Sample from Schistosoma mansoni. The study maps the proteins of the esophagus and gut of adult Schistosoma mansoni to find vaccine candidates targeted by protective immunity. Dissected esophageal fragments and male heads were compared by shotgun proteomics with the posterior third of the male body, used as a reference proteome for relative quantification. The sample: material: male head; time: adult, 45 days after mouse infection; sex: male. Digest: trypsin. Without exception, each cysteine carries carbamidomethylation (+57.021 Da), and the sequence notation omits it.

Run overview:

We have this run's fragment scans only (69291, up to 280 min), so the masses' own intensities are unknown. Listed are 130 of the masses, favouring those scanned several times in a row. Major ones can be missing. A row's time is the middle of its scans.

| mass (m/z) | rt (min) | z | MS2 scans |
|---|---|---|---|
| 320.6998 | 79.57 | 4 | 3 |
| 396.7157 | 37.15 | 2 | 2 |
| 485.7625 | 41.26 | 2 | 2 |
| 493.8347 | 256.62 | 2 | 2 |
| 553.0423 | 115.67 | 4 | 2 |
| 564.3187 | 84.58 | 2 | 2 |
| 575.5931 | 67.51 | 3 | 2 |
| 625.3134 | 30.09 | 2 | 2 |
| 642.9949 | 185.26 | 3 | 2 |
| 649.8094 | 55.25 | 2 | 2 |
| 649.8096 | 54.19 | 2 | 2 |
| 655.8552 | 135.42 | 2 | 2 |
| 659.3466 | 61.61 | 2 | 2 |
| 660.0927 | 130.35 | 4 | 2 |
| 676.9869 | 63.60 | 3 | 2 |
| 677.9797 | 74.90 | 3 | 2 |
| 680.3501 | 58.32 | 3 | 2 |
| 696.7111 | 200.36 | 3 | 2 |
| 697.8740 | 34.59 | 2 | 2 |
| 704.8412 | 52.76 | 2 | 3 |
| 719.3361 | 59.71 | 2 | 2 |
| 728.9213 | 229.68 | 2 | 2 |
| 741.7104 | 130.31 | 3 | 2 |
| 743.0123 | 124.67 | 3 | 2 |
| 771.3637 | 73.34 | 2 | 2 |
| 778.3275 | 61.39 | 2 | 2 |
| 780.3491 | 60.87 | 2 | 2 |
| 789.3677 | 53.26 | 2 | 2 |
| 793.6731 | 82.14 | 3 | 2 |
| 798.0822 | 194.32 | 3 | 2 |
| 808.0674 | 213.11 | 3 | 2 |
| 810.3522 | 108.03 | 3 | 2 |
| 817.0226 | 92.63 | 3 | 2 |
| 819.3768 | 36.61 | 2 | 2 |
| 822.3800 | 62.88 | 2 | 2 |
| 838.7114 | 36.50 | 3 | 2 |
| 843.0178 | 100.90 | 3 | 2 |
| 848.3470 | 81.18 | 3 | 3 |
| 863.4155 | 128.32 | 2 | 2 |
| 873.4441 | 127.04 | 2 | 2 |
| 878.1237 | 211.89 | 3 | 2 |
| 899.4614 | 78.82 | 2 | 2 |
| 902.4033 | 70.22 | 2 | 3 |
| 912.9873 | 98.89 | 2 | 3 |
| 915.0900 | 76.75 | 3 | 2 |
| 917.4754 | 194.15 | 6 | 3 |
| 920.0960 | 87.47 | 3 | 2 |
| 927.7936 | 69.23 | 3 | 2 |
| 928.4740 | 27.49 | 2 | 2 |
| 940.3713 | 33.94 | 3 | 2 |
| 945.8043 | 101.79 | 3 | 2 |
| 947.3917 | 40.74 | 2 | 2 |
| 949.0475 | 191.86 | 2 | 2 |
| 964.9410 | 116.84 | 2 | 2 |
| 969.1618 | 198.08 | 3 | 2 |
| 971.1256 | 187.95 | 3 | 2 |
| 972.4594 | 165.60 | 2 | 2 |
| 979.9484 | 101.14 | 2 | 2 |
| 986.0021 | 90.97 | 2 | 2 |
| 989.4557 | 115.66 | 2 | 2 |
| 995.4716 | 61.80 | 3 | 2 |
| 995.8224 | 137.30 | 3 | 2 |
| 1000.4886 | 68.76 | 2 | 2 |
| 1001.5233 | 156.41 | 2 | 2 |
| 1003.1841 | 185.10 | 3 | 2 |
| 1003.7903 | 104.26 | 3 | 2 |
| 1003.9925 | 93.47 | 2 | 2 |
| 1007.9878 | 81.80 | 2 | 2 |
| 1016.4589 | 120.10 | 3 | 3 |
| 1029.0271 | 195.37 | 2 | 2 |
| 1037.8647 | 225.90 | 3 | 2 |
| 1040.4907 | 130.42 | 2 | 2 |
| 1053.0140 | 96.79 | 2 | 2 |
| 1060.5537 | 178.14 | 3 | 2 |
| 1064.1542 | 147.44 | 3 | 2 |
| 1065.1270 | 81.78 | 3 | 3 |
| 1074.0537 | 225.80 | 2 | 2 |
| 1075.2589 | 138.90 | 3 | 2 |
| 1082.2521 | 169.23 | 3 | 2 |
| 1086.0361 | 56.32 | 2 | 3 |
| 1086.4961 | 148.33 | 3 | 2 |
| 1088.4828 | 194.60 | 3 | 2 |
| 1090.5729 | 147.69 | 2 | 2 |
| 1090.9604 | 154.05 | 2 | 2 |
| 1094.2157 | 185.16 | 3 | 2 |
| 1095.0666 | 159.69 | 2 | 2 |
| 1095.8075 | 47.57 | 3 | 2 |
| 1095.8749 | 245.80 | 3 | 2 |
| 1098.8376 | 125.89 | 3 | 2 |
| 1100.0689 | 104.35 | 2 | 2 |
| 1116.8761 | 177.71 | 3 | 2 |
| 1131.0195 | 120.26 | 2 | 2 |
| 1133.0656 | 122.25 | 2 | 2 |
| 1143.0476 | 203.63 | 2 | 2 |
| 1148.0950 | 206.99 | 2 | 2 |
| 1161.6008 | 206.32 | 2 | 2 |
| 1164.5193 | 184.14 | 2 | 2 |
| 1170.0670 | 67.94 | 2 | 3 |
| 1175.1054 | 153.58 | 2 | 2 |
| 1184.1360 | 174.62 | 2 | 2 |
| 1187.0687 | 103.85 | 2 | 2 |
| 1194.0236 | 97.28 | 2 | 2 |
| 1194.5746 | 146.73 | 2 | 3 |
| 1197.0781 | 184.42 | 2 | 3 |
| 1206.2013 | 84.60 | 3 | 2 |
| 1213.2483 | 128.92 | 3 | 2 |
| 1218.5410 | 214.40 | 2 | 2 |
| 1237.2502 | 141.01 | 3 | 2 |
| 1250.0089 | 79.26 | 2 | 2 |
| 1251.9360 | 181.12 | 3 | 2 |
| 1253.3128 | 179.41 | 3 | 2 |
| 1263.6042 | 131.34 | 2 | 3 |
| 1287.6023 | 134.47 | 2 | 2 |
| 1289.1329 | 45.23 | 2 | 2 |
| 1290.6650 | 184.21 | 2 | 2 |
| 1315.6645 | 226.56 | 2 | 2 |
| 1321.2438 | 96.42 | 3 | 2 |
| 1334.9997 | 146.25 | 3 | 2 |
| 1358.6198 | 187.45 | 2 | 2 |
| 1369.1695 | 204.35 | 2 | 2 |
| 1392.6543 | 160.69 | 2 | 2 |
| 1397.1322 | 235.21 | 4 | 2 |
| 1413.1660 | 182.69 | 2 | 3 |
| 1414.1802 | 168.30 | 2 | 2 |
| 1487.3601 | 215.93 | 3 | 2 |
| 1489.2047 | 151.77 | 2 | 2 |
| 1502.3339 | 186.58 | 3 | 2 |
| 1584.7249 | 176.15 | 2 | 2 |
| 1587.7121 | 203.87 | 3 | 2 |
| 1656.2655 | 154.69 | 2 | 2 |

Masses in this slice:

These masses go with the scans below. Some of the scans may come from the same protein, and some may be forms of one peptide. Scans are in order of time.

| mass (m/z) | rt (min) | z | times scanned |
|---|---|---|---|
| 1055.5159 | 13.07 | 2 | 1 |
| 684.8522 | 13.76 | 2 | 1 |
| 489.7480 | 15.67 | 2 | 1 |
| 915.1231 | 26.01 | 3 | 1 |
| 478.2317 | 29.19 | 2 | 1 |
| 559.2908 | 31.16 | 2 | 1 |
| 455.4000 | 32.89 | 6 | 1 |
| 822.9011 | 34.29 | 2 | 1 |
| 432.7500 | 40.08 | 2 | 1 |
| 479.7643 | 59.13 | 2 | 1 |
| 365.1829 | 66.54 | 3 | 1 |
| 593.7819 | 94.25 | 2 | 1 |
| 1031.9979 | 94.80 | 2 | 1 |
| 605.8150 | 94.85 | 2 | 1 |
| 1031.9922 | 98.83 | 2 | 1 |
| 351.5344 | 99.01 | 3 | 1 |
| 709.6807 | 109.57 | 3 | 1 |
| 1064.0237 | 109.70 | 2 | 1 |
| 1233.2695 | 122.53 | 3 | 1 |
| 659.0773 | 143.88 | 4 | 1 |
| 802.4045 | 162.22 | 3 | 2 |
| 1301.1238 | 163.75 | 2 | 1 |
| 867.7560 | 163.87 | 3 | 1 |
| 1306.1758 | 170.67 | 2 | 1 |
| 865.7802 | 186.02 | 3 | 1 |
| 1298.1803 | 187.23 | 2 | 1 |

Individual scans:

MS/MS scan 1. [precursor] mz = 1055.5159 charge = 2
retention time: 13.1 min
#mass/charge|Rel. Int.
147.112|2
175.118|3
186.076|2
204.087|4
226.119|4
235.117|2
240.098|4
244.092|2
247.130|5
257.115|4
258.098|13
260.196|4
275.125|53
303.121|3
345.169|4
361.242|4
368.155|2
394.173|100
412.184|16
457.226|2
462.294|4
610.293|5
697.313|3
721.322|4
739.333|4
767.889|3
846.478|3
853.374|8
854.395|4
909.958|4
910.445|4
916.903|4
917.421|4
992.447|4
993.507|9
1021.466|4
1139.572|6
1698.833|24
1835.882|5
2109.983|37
Best match: HHHPQQQQQDQQQTTIK
Est. probability: 99%
Matched peaks: y(1)+ at 147.112; y(2)+ at 260.196; y(3)+ at 361.242; y(4)+ at 462.294; y(7)+ at 846.478; y(14)+ at 1698.833; y(15)+ at 1835.882; b(2)+ at 275.125; b(3)+ at 412.184; b(8)+ at 1021.466; b(2)-H2O+ at 257.115; b(3)-H2O+ at 394.173; b(15)-H2O++ at 916.903; a(2)+ at 247.130; int PQ at 226.119; int HP at 235.117; int QD at 244.092; int PQQQQ at 610.293

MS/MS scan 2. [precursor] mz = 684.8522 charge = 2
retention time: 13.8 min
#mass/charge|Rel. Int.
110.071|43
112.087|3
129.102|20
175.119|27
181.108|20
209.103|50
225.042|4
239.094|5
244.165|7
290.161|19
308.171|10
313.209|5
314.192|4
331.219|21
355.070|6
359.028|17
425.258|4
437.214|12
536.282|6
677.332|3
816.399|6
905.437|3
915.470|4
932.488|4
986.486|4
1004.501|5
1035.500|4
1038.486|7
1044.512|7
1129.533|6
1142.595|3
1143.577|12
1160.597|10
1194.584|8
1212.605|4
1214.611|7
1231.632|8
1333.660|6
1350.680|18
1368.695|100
Best match: HAVEVTAQSDRR
Est. probability: 99%
Matched peaks: y(1)+ at 175.119; y(2)+ at 331.219; y(8)+ at 932.488; y(10)+ at 1160.597; y(11)+ at 1231.632; b(2)+ at 209.103; b(3)+ at 308.171; b(4)+ at 437.214; b(5)+ at 536.282; b(10)+ at 1038.486; b(11)+ at 1194.584; y(2)-H2O+ at 313.209; y(2)-NH3+ at 314.192; y(7)-NH3+ at 816.399; y(8)-NH3+ at 915.470; y(9)-NH3+ at 1044.512; y(10)-H2O+ at 1142.595; y(10)-NH3+ at 1143.577; y(11)-NH3+ at 1214.611; b(3)-H2O+ at 290.161; b(9)-H2O+ at 905.437; a(2)+ at 181.108; prec+ at 1368.695; immonium H at 110.071; immonium R-NH3 at 112.087

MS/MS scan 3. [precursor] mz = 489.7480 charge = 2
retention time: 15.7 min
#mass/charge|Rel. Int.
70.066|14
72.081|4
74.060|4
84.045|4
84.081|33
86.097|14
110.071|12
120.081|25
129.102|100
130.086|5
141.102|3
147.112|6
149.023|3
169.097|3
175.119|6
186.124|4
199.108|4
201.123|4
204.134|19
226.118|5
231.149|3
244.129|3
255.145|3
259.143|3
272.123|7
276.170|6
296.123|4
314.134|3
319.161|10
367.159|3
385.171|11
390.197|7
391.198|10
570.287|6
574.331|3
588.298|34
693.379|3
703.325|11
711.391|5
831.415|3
Best match: FKDPTADGK
Est. probability: 99%
Matched peaks: y(1)+ at 147.112; y(2)+ at 204.134; y(3)+ at 319.161; y(4)+ at 390.197; y(6)+ at 588.298; y(7)+ at 703.325; y(8)+ at 831.415; b(2)+ at 276.170; b(3)+ at 391.198; y(1)-H2O+ at 129.102; y(1)-NH3+ at 130.086; y(2)-H2O+ at 186.124; y(6)-H2O+ at 570.287; b(2)-NH3+ at 259.143; int DPT-H2O at 296.123; int DPT at 314.134; int DPTA at 385.171; immonium P at 70.066; immonium T at 74.060; immonium K-NH3 at 84.081; immonium F at 120.081

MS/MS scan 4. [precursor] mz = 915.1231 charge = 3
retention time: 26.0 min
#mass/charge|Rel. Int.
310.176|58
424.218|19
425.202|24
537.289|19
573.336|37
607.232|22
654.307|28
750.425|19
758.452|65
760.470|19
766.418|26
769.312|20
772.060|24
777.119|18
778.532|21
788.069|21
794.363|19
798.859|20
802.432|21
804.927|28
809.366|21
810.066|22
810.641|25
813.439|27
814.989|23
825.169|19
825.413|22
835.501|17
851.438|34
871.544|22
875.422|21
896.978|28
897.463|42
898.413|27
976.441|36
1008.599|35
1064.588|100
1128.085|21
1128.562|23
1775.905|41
Best match: GVAM(ox)NPVEHPHGGGNHQHIGKPSTIR
Est. probability: 60%
Also possible: another sequence or form (confidence 40%)
Matched peaks: y(5)+ at 573.336; y(7)+ at 758.452; y(8)+ at 871.544; y(9)+ at 1008.599; y(17)++ at 896.978; y(21)++ at 1128.085; y(17)-NH3+ at 1775.905

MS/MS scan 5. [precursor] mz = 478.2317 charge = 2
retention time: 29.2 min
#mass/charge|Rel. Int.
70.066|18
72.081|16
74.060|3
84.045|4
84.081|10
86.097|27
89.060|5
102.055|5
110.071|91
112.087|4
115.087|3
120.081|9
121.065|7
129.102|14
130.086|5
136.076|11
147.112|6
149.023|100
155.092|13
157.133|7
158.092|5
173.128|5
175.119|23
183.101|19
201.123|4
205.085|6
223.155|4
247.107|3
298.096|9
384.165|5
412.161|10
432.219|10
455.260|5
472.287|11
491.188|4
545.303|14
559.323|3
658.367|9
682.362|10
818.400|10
Best match: HCWPTVR
Est. probability: 99%
Matched peaks: y(1)+ at 175.119; y(4)+ at 472.287; y(5)+ at 658.367; y(6)+ at 818.400; b(2)+ at 298.096; y(1)-NH3+ at 158.092; y(4)-NH3+ at 455.260; immonium P at 70.066; immonium V at 72.081; immonium T at 74.060; immonium H at 110.071; immonium R-NH3 at 112.087

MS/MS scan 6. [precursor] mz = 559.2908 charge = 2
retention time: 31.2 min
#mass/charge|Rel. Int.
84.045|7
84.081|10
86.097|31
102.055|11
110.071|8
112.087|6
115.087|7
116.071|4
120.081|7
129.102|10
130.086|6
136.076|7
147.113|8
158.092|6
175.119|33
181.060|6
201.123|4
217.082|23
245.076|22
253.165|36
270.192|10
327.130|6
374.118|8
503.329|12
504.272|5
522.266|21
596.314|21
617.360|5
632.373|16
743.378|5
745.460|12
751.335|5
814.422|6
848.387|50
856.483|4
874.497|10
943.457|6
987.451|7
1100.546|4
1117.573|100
Best match: LRPNDFAER
Est. probability: 99%
Matched peaks: y(1)+ at 175.119; y(4)+ at 522.266; y(6)+ at 751.335; y(7)+ at 848.387; b(2)+ at 270.192; b(5)+ at 596.314; b(6)+ at 743.378; b(7)+ at 814.422; b(8)+ at 943.457; y(1)-NH3+ at 158.092; b(2)-NH3+ at 253.165; prec+ at 1117.573; int PND at 327.130; immonium E-H2O at 84.045; immonium L/I at 86.097; immonium E at 102.055; immonium R-NH3 at 112.087; immonium F at 120.081

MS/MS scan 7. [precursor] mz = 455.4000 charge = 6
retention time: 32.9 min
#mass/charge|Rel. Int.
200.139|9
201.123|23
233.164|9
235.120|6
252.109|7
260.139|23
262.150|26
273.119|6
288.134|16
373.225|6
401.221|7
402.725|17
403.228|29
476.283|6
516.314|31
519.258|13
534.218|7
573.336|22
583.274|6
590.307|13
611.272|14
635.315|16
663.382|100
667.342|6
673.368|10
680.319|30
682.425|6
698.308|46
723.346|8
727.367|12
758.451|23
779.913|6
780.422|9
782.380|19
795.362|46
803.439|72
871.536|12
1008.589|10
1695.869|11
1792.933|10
Best match: GVAMNPVEHPHGGGNHQHIGKPSTIR
Est. probability: 90%
Matched peaks: y(4)+ at 476.283; y(5)+ at 573.336; y(7)+ at 758.451; y(8)+ at 871.536; y(9)+ at 1008.589; y(15)++ at 779.913; y(16)+ at 1695.869; y(17)+ at 1792.933; a(3)+ at 200.139; y(15)++ M+1 at 780.422

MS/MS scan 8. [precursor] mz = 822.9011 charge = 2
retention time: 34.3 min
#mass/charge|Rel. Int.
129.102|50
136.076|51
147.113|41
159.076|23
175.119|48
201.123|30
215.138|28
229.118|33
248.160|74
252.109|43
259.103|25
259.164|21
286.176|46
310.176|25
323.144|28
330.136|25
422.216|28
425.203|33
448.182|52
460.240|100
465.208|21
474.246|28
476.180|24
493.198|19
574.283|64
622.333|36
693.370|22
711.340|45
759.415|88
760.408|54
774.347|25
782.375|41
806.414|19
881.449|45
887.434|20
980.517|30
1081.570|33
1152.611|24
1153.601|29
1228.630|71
Best match: ASGNYATVVAHNPDTK
Est. probability: 99%
Matched peaks: y(1)+ at 147.113; y(2)+ at 248.160; y(4)+ at 460.240; y(5)+ at 574.283; y(6)+ at 711.340; y(7)+ at 782.375; y(8)+ at 881.449; y(9)+ at 980.517; y(10)+ at 1081.570; y(11)+ at 1152.611; b(2)+ at 159.076; b(4)+ at 330.136; b(5)+ at 493.198; y(1)-H2O+ at 129.102; b(5)-NH3+ at 476.180; a(5)+ at 465.208; int TV at 201.123; int HN at 252.109; int SGN at 259.103; int AHN at 323.144; int VAHN at 422.216; immonium Y at 136.076

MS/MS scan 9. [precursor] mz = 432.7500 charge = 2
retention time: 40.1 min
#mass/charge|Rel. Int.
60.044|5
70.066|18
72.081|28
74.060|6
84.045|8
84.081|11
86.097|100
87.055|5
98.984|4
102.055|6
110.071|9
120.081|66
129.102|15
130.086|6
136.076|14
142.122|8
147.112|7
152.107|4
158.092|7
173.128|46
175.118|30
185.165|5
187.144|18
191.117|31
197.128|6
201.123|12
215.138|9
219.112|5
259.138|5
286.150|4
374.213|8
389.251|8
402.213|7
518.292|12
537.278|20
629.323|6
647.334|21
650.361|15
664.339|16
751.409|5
Best match: LTLYAQR
Est. probability: 99%
Matched peaks: y(1)+ at 175.118; y(3)+ at 374.213; y(4)+ at 537.278; y(5)+ at 650.361; y(6)+ at 751.409; b(2)+ at 215.138; y(1)-NH3+ at 158.092; y(2)-NH3+ at 286.150; b(2)-H2O+ at 197.128; a(2)+ at 187.144; immonium T at 74.060; immonium Q-NH3 at 84.045; immonium L/I at 86.097; immonium Y at 136.076

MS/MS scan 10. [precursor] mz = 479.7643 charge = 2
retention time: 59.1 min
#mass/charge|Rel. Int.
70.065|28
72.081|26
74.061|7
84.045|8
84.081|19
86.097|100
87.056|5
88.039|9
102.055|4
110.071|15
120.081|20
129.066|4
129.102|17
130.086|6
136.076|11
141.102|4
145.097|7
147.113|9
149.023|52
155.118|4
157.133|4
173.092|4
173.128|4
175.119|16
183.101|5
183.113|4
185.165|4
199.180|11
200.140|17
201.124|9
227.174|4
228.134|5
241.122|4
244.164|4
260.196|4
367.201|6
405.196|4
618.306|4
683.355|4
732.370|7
Best match: NLINDELK
Est. probability: 95%
Matched peaks: y(1)+ at 147.113; y(2)+ at 260.196; y(5)+ at 618.306; b(2)+ at 228.134; y(1)-H2O+ at 129.102; y(1)-NH3+ at 130.086; a(1)+ at 87.056; a(2)+ at 200.140; immonium E-H2O at 84.045; immonium K-NH3 at 84.081; immonium L/I at 86.097; immonium D at 88.039; immonium E at 102.055

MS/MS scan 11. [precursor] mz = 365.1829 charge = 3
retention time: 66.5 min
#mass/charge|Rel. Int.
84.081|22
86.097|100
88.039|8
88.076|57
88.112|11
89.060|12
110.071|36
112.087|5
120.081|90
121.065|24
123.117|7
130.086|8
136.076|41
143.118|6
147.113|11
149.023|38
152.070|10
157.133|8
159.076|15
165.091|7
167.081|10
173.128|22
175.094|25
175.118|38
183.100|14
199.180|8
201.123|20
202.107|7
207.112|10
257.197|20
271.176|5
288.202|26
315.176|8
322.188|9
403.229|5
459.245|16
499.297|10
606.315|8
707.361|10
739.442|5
Best match: DATVTFHFR
Est. probability: 80%
Also possible: another sequence or form (confidence 20%)
Matched peaks: y(1)+ at 175.118; y(2)+ at 322.188; y(3)+ at 459.245; y(4)+ at 606.315; y(5)+ at 707.361; a(1)+ at 88.039; a(2)+ at 159.076; immonium H at 110.071; immonium R-NH3 at 112.087; immonium F at 120.081

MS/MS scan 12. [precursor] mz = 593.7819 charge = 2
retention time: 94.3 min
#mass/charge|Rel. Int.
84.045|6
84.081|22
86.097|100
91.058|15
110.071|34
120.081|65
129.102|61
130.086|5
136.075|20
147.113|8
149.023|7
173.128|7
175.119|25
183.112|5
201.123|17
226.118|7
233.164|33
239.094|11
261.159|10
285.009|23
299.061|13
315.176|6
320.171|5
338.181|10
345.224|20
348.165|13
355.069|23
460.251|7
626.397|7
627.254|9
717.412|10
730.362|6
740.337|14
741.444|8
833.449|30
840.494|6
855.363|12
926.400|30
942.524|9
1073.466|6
Best match: LFADICEYR
Est. probability: 99%
Matched peaks: y(1)+ at 175.119; y(2)+ at 338.181; y(4)+ at 627.254; y(5)+ at 740.337; y(6)+ at 855.363; y(7)+ at 926.400; y(8)+ at 1073.466; b(2)+ at 261.159; y(2)-H2O+ at 320.171; a(2)+ at 233.164; immonium E-H2O at 84.045; immonium L/I at 86.097; immonium F at 120.081; immonium Y at 136.075

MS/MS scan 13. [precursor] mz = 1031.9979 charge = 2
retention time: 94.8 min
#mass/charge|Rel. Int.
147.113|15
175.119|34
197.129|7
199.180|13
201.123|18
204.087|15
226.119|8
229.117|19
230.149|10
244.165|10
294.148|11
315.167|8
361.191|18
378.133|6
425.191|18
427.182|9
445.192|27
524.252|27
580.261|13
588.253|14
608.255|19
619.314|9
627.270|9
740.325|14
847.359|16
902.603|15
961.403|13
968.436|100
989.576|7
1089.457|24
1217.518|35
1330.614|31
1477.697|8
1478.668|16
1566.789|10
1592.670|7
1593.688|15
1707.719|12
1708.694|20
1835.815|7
Best match: IIKDDFLQQNGYSSYDR selected as M+1
Est. probability: 99%
Matched peaks: y(1)+ at 175.119; y(5)+ at 627.270; y(7)+ at 847.359; y(8)+ at 961.403; y(9)+ at 1089.457; y(10)+ at 1217.518; y(11)+ at 1330.614; y(14)+ at 1707.719; y(15)+ at 1835.815; a(2)+ at 199.180

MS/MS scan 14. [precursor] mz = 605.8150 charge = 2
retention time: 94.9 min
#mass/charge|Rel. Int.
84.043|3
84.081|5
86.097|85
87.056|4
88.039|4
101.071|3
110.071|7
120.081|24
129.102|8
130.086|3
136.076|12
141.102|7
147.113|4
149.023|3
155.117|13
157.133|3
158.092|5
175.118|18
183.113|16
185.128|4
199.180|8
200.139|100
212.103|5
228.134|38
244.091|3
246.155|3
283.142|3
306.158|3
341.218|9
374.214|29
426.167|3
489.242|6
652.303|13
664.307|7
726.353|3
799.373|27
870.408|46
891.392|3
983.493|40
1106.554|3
Best match: NIIAFYDQAR
Est. probability: 99%
Matched peaks: y(1)+ at 175.118; y(2)+ at 246.155; y(3)+ at 374.214; y(4)+ at 489.242; y(5)+ at 652.303; y(6)+ at 799.373; y(7)+ at 870.408; y(8)+ at 983.493; b(2)+ at 228.134; b(3)+ at 341.218; y(1)-NH3+ at 158.092; a(1)+ at 87.056; a(2)+ at 200.139; int IA-CO at 157.133; int IA at 185.128; int DQ at 244.091; int FYD at 426.167; immonium Q-NH3 at 84.043; immonium L/I at 86.097; immonium D at 88.039; immonium Q at 101.071; immonium F at 120.081; immonium Y at 136.076

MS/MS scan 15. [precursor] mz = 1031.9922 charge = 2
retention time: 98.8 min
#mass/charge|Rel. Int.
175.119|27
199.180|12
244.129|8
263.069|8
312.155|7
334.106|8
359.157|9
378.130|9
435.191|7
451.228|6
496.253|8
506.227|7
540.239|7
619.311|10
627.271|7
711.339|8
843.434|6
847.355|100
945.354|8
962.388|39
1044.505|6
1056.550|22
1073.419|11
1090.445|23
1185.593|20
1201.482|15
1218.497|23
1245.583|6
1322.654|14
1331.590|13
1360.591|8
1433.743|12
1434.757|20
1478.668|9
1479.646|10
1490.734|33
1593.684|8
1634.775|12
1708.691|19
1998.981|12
Best match: IIKDDFLQQN(deam)GYSSYDR
Est. probability: 99%
Matched peaks: y(1)+ at 175.119; y(4)+ at 540.239; y(5)+ at 627.271; y(7)+ at 847.355; y(8)+ at 962.388; y(9)+ at 1090.445; y(10)+ at 1218.497; y(11)+ at 1331.590; y(12)+ at 1478.668; y(13)+ at 1593.684; y(14)+ at 1708.691; y(3)-H2O+ at 435.191; y(8)-NH3+ at 945.354; y(9)-NH3+ at 1073.419; y(10)-NH3+ at 1201.482; a(2)+ at 199.180; int KD at 244.129; int KDD at 359.157; int DDF at 378.130; int KDDF at 506.227

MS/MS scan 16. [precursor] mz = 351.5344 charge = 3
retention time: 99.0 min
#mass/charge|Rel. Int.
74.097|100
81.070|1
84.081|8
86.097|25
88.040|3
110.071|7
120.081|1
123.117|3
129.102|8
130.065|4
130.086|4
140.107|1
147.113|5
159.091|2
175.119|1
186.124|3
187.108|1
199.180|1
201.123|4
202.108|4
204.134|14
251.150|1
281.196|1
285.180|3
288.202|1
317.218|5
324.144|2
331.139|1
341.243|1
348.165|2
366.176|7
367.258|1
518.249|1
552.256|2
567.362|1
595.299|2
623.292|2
Best match: DLHWALIGK
Est. probability: 99%
Matched peaks: y(1)+ at 147.113; y(2)+ at 204.134; y(3)+ at 317.218; b(3)+ at 366.176; b(4)+ at 552.256; b(5)+ at 623.292; y(1)-H2O+ at 129.102; y(1)-NH3+ at 130.086; y(2)-H2O+ at 186.124; y(2)-NH3+ at 187.108; b(3)-H2O+ at 348.165; a(1)+ at 88.040; a(2)+ at 201.123; a(5)+ at 595.299; immonium K-NH3 at 84.081; immonium L/I at 86.097; immonium H at 110.071; immonium W at 159.091

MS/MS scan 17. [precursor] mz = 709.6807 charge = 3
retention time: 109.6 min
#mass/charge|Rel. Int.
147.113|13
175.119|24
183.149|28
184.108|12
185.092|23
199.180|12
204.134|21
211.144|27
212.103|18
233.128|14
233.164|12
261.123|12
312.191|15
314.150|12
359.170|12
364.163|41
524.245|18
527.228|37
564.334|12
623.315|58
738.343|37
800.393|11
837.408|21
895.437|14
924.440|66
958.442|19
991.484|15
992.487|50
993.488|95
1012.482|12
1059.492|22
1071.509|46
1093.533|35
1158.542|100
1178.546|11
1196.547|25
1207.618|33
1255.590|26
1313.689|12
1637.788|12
Best match: QTFIAAEGLHTGQFVYCGK
Est. probability: 90%
Matched peaks: y(1)+ at 147.113; y(2)+ at 204.134; y(3)+ at 364.163; y(4)+ at 527.228; y(8)+ at 958.442; y(9)+ at 1059.492; y(10)+ at 1196.547; y(10)-H2O+ at 1178.546; y(18)-NH3++ at 991.484; b(2)-H2O+ at 212.103; b(3)-H2O+ at 359.170; b(8)-H2O+ at 800.393

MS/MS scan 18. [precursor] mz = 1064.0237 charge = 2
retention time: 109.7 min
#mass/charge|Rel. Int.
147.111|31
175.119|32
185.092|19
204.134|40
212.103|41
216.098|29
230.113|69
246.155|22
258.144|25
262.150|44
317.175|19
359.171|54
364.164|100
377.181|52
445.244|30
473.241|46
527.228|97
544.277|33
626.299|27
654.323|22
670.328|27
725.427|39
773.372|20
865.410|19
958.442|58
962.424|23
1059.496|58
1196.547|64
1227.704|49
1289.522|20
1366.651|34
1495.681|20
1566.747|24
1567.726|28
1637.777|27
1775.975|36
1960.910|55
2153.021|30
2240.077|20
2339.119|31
The same neutral mass as scan 17, in a different charge state and at about the same time. Recurring here: scan 17's y(1)+, y(2)+, y(3)+, y(4)+, y(8)+, y(9)+ and y(10)+.
Best match: QTFIAAEGLHTGQFVYCGK
Est. probability: 99%
Matched peaks: y(1)+ at 147.111; y(2)+ at 204.134; y(3)+ at 364.164; y(4)+ at 527.228; y(5)+ at 626.299; y(6)+ at 773.372; y(8)+ at 958.442; y(9)+ at 1059.496; y(10)+ at 1196.547; y(12)+ at 1366.651; y(13)+ at 1495.681; y(14)+ at 1566.747; y(15)+ at 1637.777; b(2)+ at 230.113; b(3)+ at 377.181; b(2)-H2O+ at 212.103; b(3)-H2O+ at 359.171; b(4)-NH3+ at 473.241; b(5)-NH3+ at 544.277

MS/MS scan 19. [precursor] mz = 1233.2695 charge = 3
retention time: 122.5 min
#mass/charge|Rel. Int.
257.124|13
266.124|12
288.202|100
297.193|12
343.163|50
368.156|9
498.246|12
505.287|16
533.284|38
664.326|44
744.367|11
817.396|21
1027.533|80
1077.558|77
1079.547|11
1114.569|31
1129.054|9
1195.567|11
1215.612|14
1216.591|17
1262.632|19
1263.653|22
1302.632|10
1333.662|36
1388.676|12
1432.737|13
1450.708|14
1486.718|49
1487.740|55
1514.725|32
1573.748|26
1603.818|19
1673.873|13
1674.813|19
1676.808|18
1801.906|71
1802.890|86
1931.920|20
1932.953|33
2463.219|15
Best match: LNDINDQLQQQQQQQSLTSPSSTSPLSSSIMHR selected as M+1
Est. probability: 75%
Also possible: LNDIN(deam)DQLQQQQQQQSLTSPSSTSPLSSSIMHR (confidence 5%); another sequence or form (confidence 20%)
Deamidation and a 13C precursor both add about 1 Da.
Matched peaks for the first candidate: y(7)+ at 817.396; y(9)+ at 1027.533; y(10)+ at 1114.569; y(11)+ at 1215.612; y(12)+ at 1302.632; y(14)+ at 1486.718; y(15)+ at 1573.748; y(16)+ at 1674.813; b(3)+ at 343.163; b(14)-H2O+ at 1676.808

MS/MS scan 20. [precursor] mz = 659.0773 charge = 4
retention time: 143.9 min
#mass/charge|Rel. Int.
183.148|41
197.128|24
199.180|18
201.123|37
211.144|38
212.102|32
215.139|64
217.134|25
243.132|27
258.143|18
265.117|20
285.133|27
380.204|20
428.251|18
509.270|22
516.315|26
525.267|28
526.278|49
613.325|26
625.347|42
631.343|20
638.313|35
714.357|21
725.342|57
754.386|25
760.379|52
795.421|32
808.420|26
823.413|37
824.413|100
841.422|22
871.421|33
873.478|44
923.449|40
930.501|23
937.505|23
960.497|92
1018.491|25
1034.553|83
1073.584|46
Best match: YEGKDDNLDLPNLSQFGLHELSK selected as M+1
Est. probability: 30%
Also possible: another sequence or form (confidence 70%)
Matched peaks: y(5)+ at 613.325; y(8)+ at 930.501; a(2)+ at 265.117

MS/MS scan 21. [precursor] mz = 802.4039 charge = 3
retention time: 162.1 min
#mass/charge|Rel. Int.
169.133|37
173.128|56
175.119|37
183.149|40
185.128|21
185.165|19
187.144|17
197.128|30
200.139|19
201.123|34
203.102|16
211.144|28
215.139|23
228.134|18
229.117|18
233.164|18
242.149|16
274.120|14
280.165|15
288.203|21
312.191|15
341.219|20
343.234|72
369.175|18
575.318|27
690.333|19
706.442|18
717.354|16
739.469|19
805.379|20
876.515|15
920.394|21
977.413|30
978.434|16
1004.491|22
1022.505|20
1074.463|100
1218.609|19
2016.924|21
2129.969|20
Best match: NIIAFYDQARHAVEVTAQSDR selected as M+1
Est. probability: 35%
Also possible: another sequence or form (confidence 65%)
Matched peaks: y(1)+ at 175.119; y(9)+ at 1004.491; b(2)+ at 228.134; b(3)+ at 341.219; a(2)+ at 200.139

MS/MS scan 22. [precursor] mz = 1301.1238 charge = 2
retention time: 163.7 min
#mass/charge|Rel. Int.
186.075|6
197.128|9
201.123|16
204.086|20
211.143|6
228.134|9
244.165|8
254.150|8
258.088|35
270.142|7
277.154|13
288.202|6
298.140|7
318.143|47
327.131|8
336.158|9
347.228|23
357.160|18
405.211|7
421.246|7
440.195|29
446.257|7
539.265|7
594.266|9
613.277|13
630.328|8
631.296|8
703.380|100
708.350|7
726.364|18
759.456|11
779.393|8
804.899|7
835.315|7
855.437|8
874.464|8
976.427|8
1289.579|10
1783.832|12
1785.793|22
Best match: ATYLQAFESLCHYSNIPCVTVK
Est. probability: 60%
Also possible: another sequence or form (confidence 40%)
Matched peaks: y(3)+ at 347.228; y(6)+ at 703.380; b(3)+ at 336.158; b(15)+ at 1785.793; b(3)-H2O+ at 318.143; b(6)-H2O+ at 630.328; b(6)-NH3+ at 631.296; int PCV at 357.160; int YLQ at 405.211

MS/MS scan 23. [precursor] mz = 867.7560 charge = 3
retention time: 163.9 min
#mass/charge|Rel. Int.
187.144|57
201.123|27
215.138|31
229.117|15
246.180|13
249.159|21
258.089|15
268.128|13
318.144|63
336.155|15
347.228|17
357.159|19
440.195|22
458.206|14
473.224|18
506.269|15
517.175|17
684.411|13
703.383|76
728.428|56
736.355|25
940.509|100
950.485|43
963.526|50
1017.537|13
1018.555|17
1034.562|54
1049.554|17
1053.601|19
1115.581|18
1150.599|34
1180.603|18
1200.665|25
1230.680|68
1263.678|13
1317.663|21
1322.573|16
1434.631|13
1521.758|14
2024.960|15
Best match: ATYLQAFESLCHYSNIPCVTVK
Est. probability: 90%
Matched peaks: y(2)+ at 246.180; y(3)+ at 347.228; y(6)+ at 703.383; y(9)+ at 1017.537; y(10)+ at 1180.603; y(11)+ at 1317.663; y(17)+ at 2024.960; b(3)+ at 336.155; y(4)-NH3++ at 215.138; b(3)-H2O+ at 318.144; int PCV at 357.159; int PCVT at 458.206

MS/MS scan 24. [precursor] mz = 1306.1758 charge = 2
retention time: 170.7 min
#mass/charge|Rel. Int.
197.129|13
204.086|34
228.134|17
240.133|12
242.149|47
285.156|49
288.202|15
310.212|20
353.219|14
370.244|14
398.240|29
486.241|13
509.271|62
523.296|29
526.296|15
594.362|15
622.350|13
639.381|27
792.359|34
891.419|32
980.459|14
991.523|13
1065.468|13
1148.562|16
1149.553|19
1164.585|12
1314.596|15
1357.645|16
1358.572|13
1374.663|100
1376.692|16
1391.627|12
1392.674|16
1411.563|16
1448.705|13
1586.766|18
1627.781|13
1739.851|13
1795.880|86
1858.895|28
Best match: LQIGNILPIGAM(ox)PEGTVVCNLEEK
Est. probability: 90%
Matched peaks: y(6)+ at 792.359; y(7)+ at 891.419; y(10)+ at 1148.562; y(12)+ at 1374.663; b(2)+ at 242.149; b(5)+ at 526.296; b(6)+ at 639.381; y(12)-NH3+ at 1357.645; y(17)-CH4SO+ at 1795.880; b(5)-NH3+ at 509.271; b(6)-NH3+ at 622.350; int IGN at 285.156; int IGNI at 398.240; int PIGAM(ox) at 486.241

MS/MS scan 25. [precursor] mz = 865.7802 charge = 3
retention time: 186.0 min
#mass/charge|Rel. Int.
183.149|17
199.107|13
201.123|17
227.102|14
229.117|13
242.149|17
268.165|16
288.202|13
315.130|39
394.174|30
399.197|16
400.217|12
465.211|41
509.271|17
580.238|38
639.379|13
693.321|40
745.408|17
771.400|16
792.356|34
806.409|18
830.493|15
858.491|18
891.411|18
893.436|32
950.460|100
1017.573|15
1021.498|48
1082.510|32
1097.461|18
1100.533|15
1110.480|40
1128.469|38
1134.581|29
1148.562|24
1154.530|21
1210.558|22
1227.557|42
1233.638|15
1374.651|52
Compared with scan 24, the neutral mass is about 16.02 Da lighter. Recurring here: scan 24's b(2)+, b(6)+, y(6)+, y(7)+, y(10)+ and y(12)+.
Best match: LQIGNILPIGAMPEGTVVCNLEEK
Est. probability: 90%
Matched peaks: y(6)+ at 792.356; y(7)+ at 891.411; y(10)+ at 1148.562; y(12)+ at 1374.651; b(2)+ at 242.149; b(6)+ at 639.379; b(5)-NH3+ at 509.271

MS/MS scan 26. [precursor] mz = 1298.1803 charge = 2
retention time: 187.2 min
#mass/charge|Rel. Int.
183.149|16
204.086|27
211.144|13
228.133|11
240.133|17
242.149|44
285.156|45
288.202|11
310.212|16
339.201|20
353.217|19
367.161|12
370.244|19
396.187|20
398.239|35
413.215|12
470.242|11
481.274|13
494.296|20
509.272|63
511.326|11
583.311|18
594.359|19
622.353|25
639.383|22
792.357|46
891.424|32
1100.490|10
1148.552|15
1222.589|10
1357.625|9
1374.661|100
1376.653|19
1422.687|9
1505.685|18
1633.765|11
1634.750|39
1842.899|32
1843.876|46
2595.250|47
Same neutral mass as scan 25, at another charge. The peaks in common include scan 25's b(2)+, b(6)+, y(6)+, y(7)+, y(10)+ and y(12)+.
Best match: LQIGNILPIGAMPEGTVVCNLEEK
Est. probability: 90%
Matched peaks: y(6)+ at 792.357; y(7)+ at 891.424; y(10)+ at 1148.552; y(12)+ at 1374.661; y(13)+ at 1505.685; y(15)+ at 1633.765; y(17)+ at 1843.876; b(2)+ at 242.149; b(6)+ at 639.383; y(12)-NH3+ at 1357.625; b(5)-NH3+ at 509.272; b(6)-NH3+ at 622.353; int LP-CO at 183.149; int LP at 211.144; int NI at 228.133; int IGN at 285.156; int PIGA at 339.201; int IGNI at 398.239; int QIGN at 413.215; int PIGAM at 470.242; int PEGTVV at 583.311

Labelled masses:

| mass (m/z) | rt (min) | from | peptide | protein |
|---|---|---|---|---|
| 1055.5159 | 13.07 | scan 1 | HHHPQQQQQDQQQTTIK | TGc domain-containing protein (A0A5K4F232) |
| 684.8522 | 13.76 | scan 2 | HAVEVTAQSDRR | H(+)-transporting two-sector ATPase (A0A3Q0KP48) |
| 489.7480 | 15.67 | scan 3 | FKDPTADGK | H(+)-transporting two-sector ATPase (A0A3Q0KP48) |
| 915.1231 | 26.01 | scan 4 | GVAM(ox)NPVEHPHGGGNHQHIGKPSTIR (uncertain) | Large ribosomal subunit protein uL2 (G4LY29), if the peptide is right |
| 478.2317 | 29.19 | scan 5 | HCWPTVR | Large ribosomal subunit protein uL2 (G4LY29) |
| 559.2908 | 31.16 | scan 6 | LRPNDFAER | Large ribosomal subunit protein uL2 (G4LY29) |
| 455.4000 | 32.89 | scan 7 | GVAMNPVEHPHGGGNHQHIGKPSTIR | Large ribosomal subunit protein uL2 (G4LY29) |
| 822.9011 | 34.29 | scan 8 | ASGNYATVVAHNPDTK | Large ribosomal subunit protein uL2 (G4LY29) |
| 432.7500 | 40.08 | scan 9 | LTLYAQR | TGc domain-containing protein (A0A5K4F232) |
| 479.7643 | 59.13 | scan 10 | NLINDELK | TGc domain-containing protein (A0A5K4F232) |
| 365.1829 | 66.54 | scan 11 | DATVTFHFR (uncertain) | TGc domain-containing protein (A0A5K4F232), if the peptide is right |
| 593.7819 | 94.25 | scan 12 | LFADICEYR | TGc domain-containing protein (A0A5K4F232) |
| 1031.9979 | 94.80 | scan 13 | IIKDDFLQQNGYSSYDR selected as M+1 | H(+)-transporting two-sector ATPase (A0A3Q0KP48) |
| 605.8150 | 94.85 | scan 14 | NIIAFYDQAR | H(+)-transporting two-sector ATPase (A0A3Q0KP48) |
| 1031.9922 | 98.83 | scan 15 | IIKDDFLQQN(deam)GYSSYDR | H(+)-transporting two-sector ATPase (A0A3Q0KP48) |
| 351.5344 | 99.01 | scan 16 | DLHWALIGK | TGc domain-containing protein (A0A5K4F232) |
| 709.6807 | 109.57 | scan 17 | QTFIAAEGLHTGQFVYCGK | Large ribosomal subunit protein uL2 (G4LY29) |
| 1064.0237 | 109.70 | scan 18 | QTFIAAEGLHTGQFVYCGK | Large ribosomal subunit protein uL2 (G4LY29) |
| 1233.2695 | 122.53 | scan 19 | LNDINDQLQQQQQQQSLTSPSSTSPLSSSIMHR selected as M+1 (uncertain) | TGc domain-containing protein (A0A5K4F232), if the peptide is right |
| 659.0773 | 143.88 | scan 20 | YEGKDDNLDLPNLSQFGLHELSK selected as M+1 (only a guess) | TGc domain-containing protein (A0A5K4F232), if the peptide is right |
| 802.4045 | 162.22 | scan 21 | NIIAFYDQARHAVEVTAQSDR selected as M+1 (only a guess) | H(+)-transporting two-sector ATPase (A0A3Q0KP48), if the peptide is right |
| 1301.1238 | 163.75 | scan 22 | ATYLQAFESLCHYSNIPCVTVK (uncertain) | TGc domain-containing protein (A0A5K4F232), if the peptide is right |
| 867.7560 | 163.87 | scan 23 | ATYLQAFESLCHYSNIPCVTVK | TGc domain-containing protein (A0A5K4F232) |
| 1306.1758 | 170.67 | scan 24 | LQIGNILPIGAM(ox)PEGTVVCNLEEK | Large ribosomal subunit protein uL2 (G4LY29) |
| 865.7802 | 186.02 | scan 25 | LQIGNILPIGAMPEGTVVCNLEEK | Large ribosomal subunit protein uL2 (G4LY29) |
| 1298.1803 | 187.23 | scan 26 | LQIGNILPIGAMPEGTVVCNLEEK | Large ribosomal subunit protein uL2 (G4LY29) |

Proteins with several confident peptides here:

- Scans 1, 9, 10, 12, 16 and 23: 6 peptides of TGc domain-containing protein (A0A5K4F232). These scans cover residues 152-160, 162-169, 232-253, 475-481, 486-494 and 901-917 of its 917 residues. Scans 11, 19, 20 and 22 may belong here too.
- Scans 2, 3, 13, 14 and 15: 4 peptides of H(+)-transporting two-sector ATPase (A0A3Q0KP48). These scans cover residues 516-532, 545-566 and 588-596 of its 620 residues. Scan 21 may belong here too.
- Scans 5, 6, 7, 8, 17, 18, 24, 25 and 26: 6 peptides of Large ribosomal subunit protein uL2 (G4LY29). These scans cover residues 29-37, 74-92, 96-119, 129-144 and 194-226 of its 259 residues. Scan 4 may belong here too.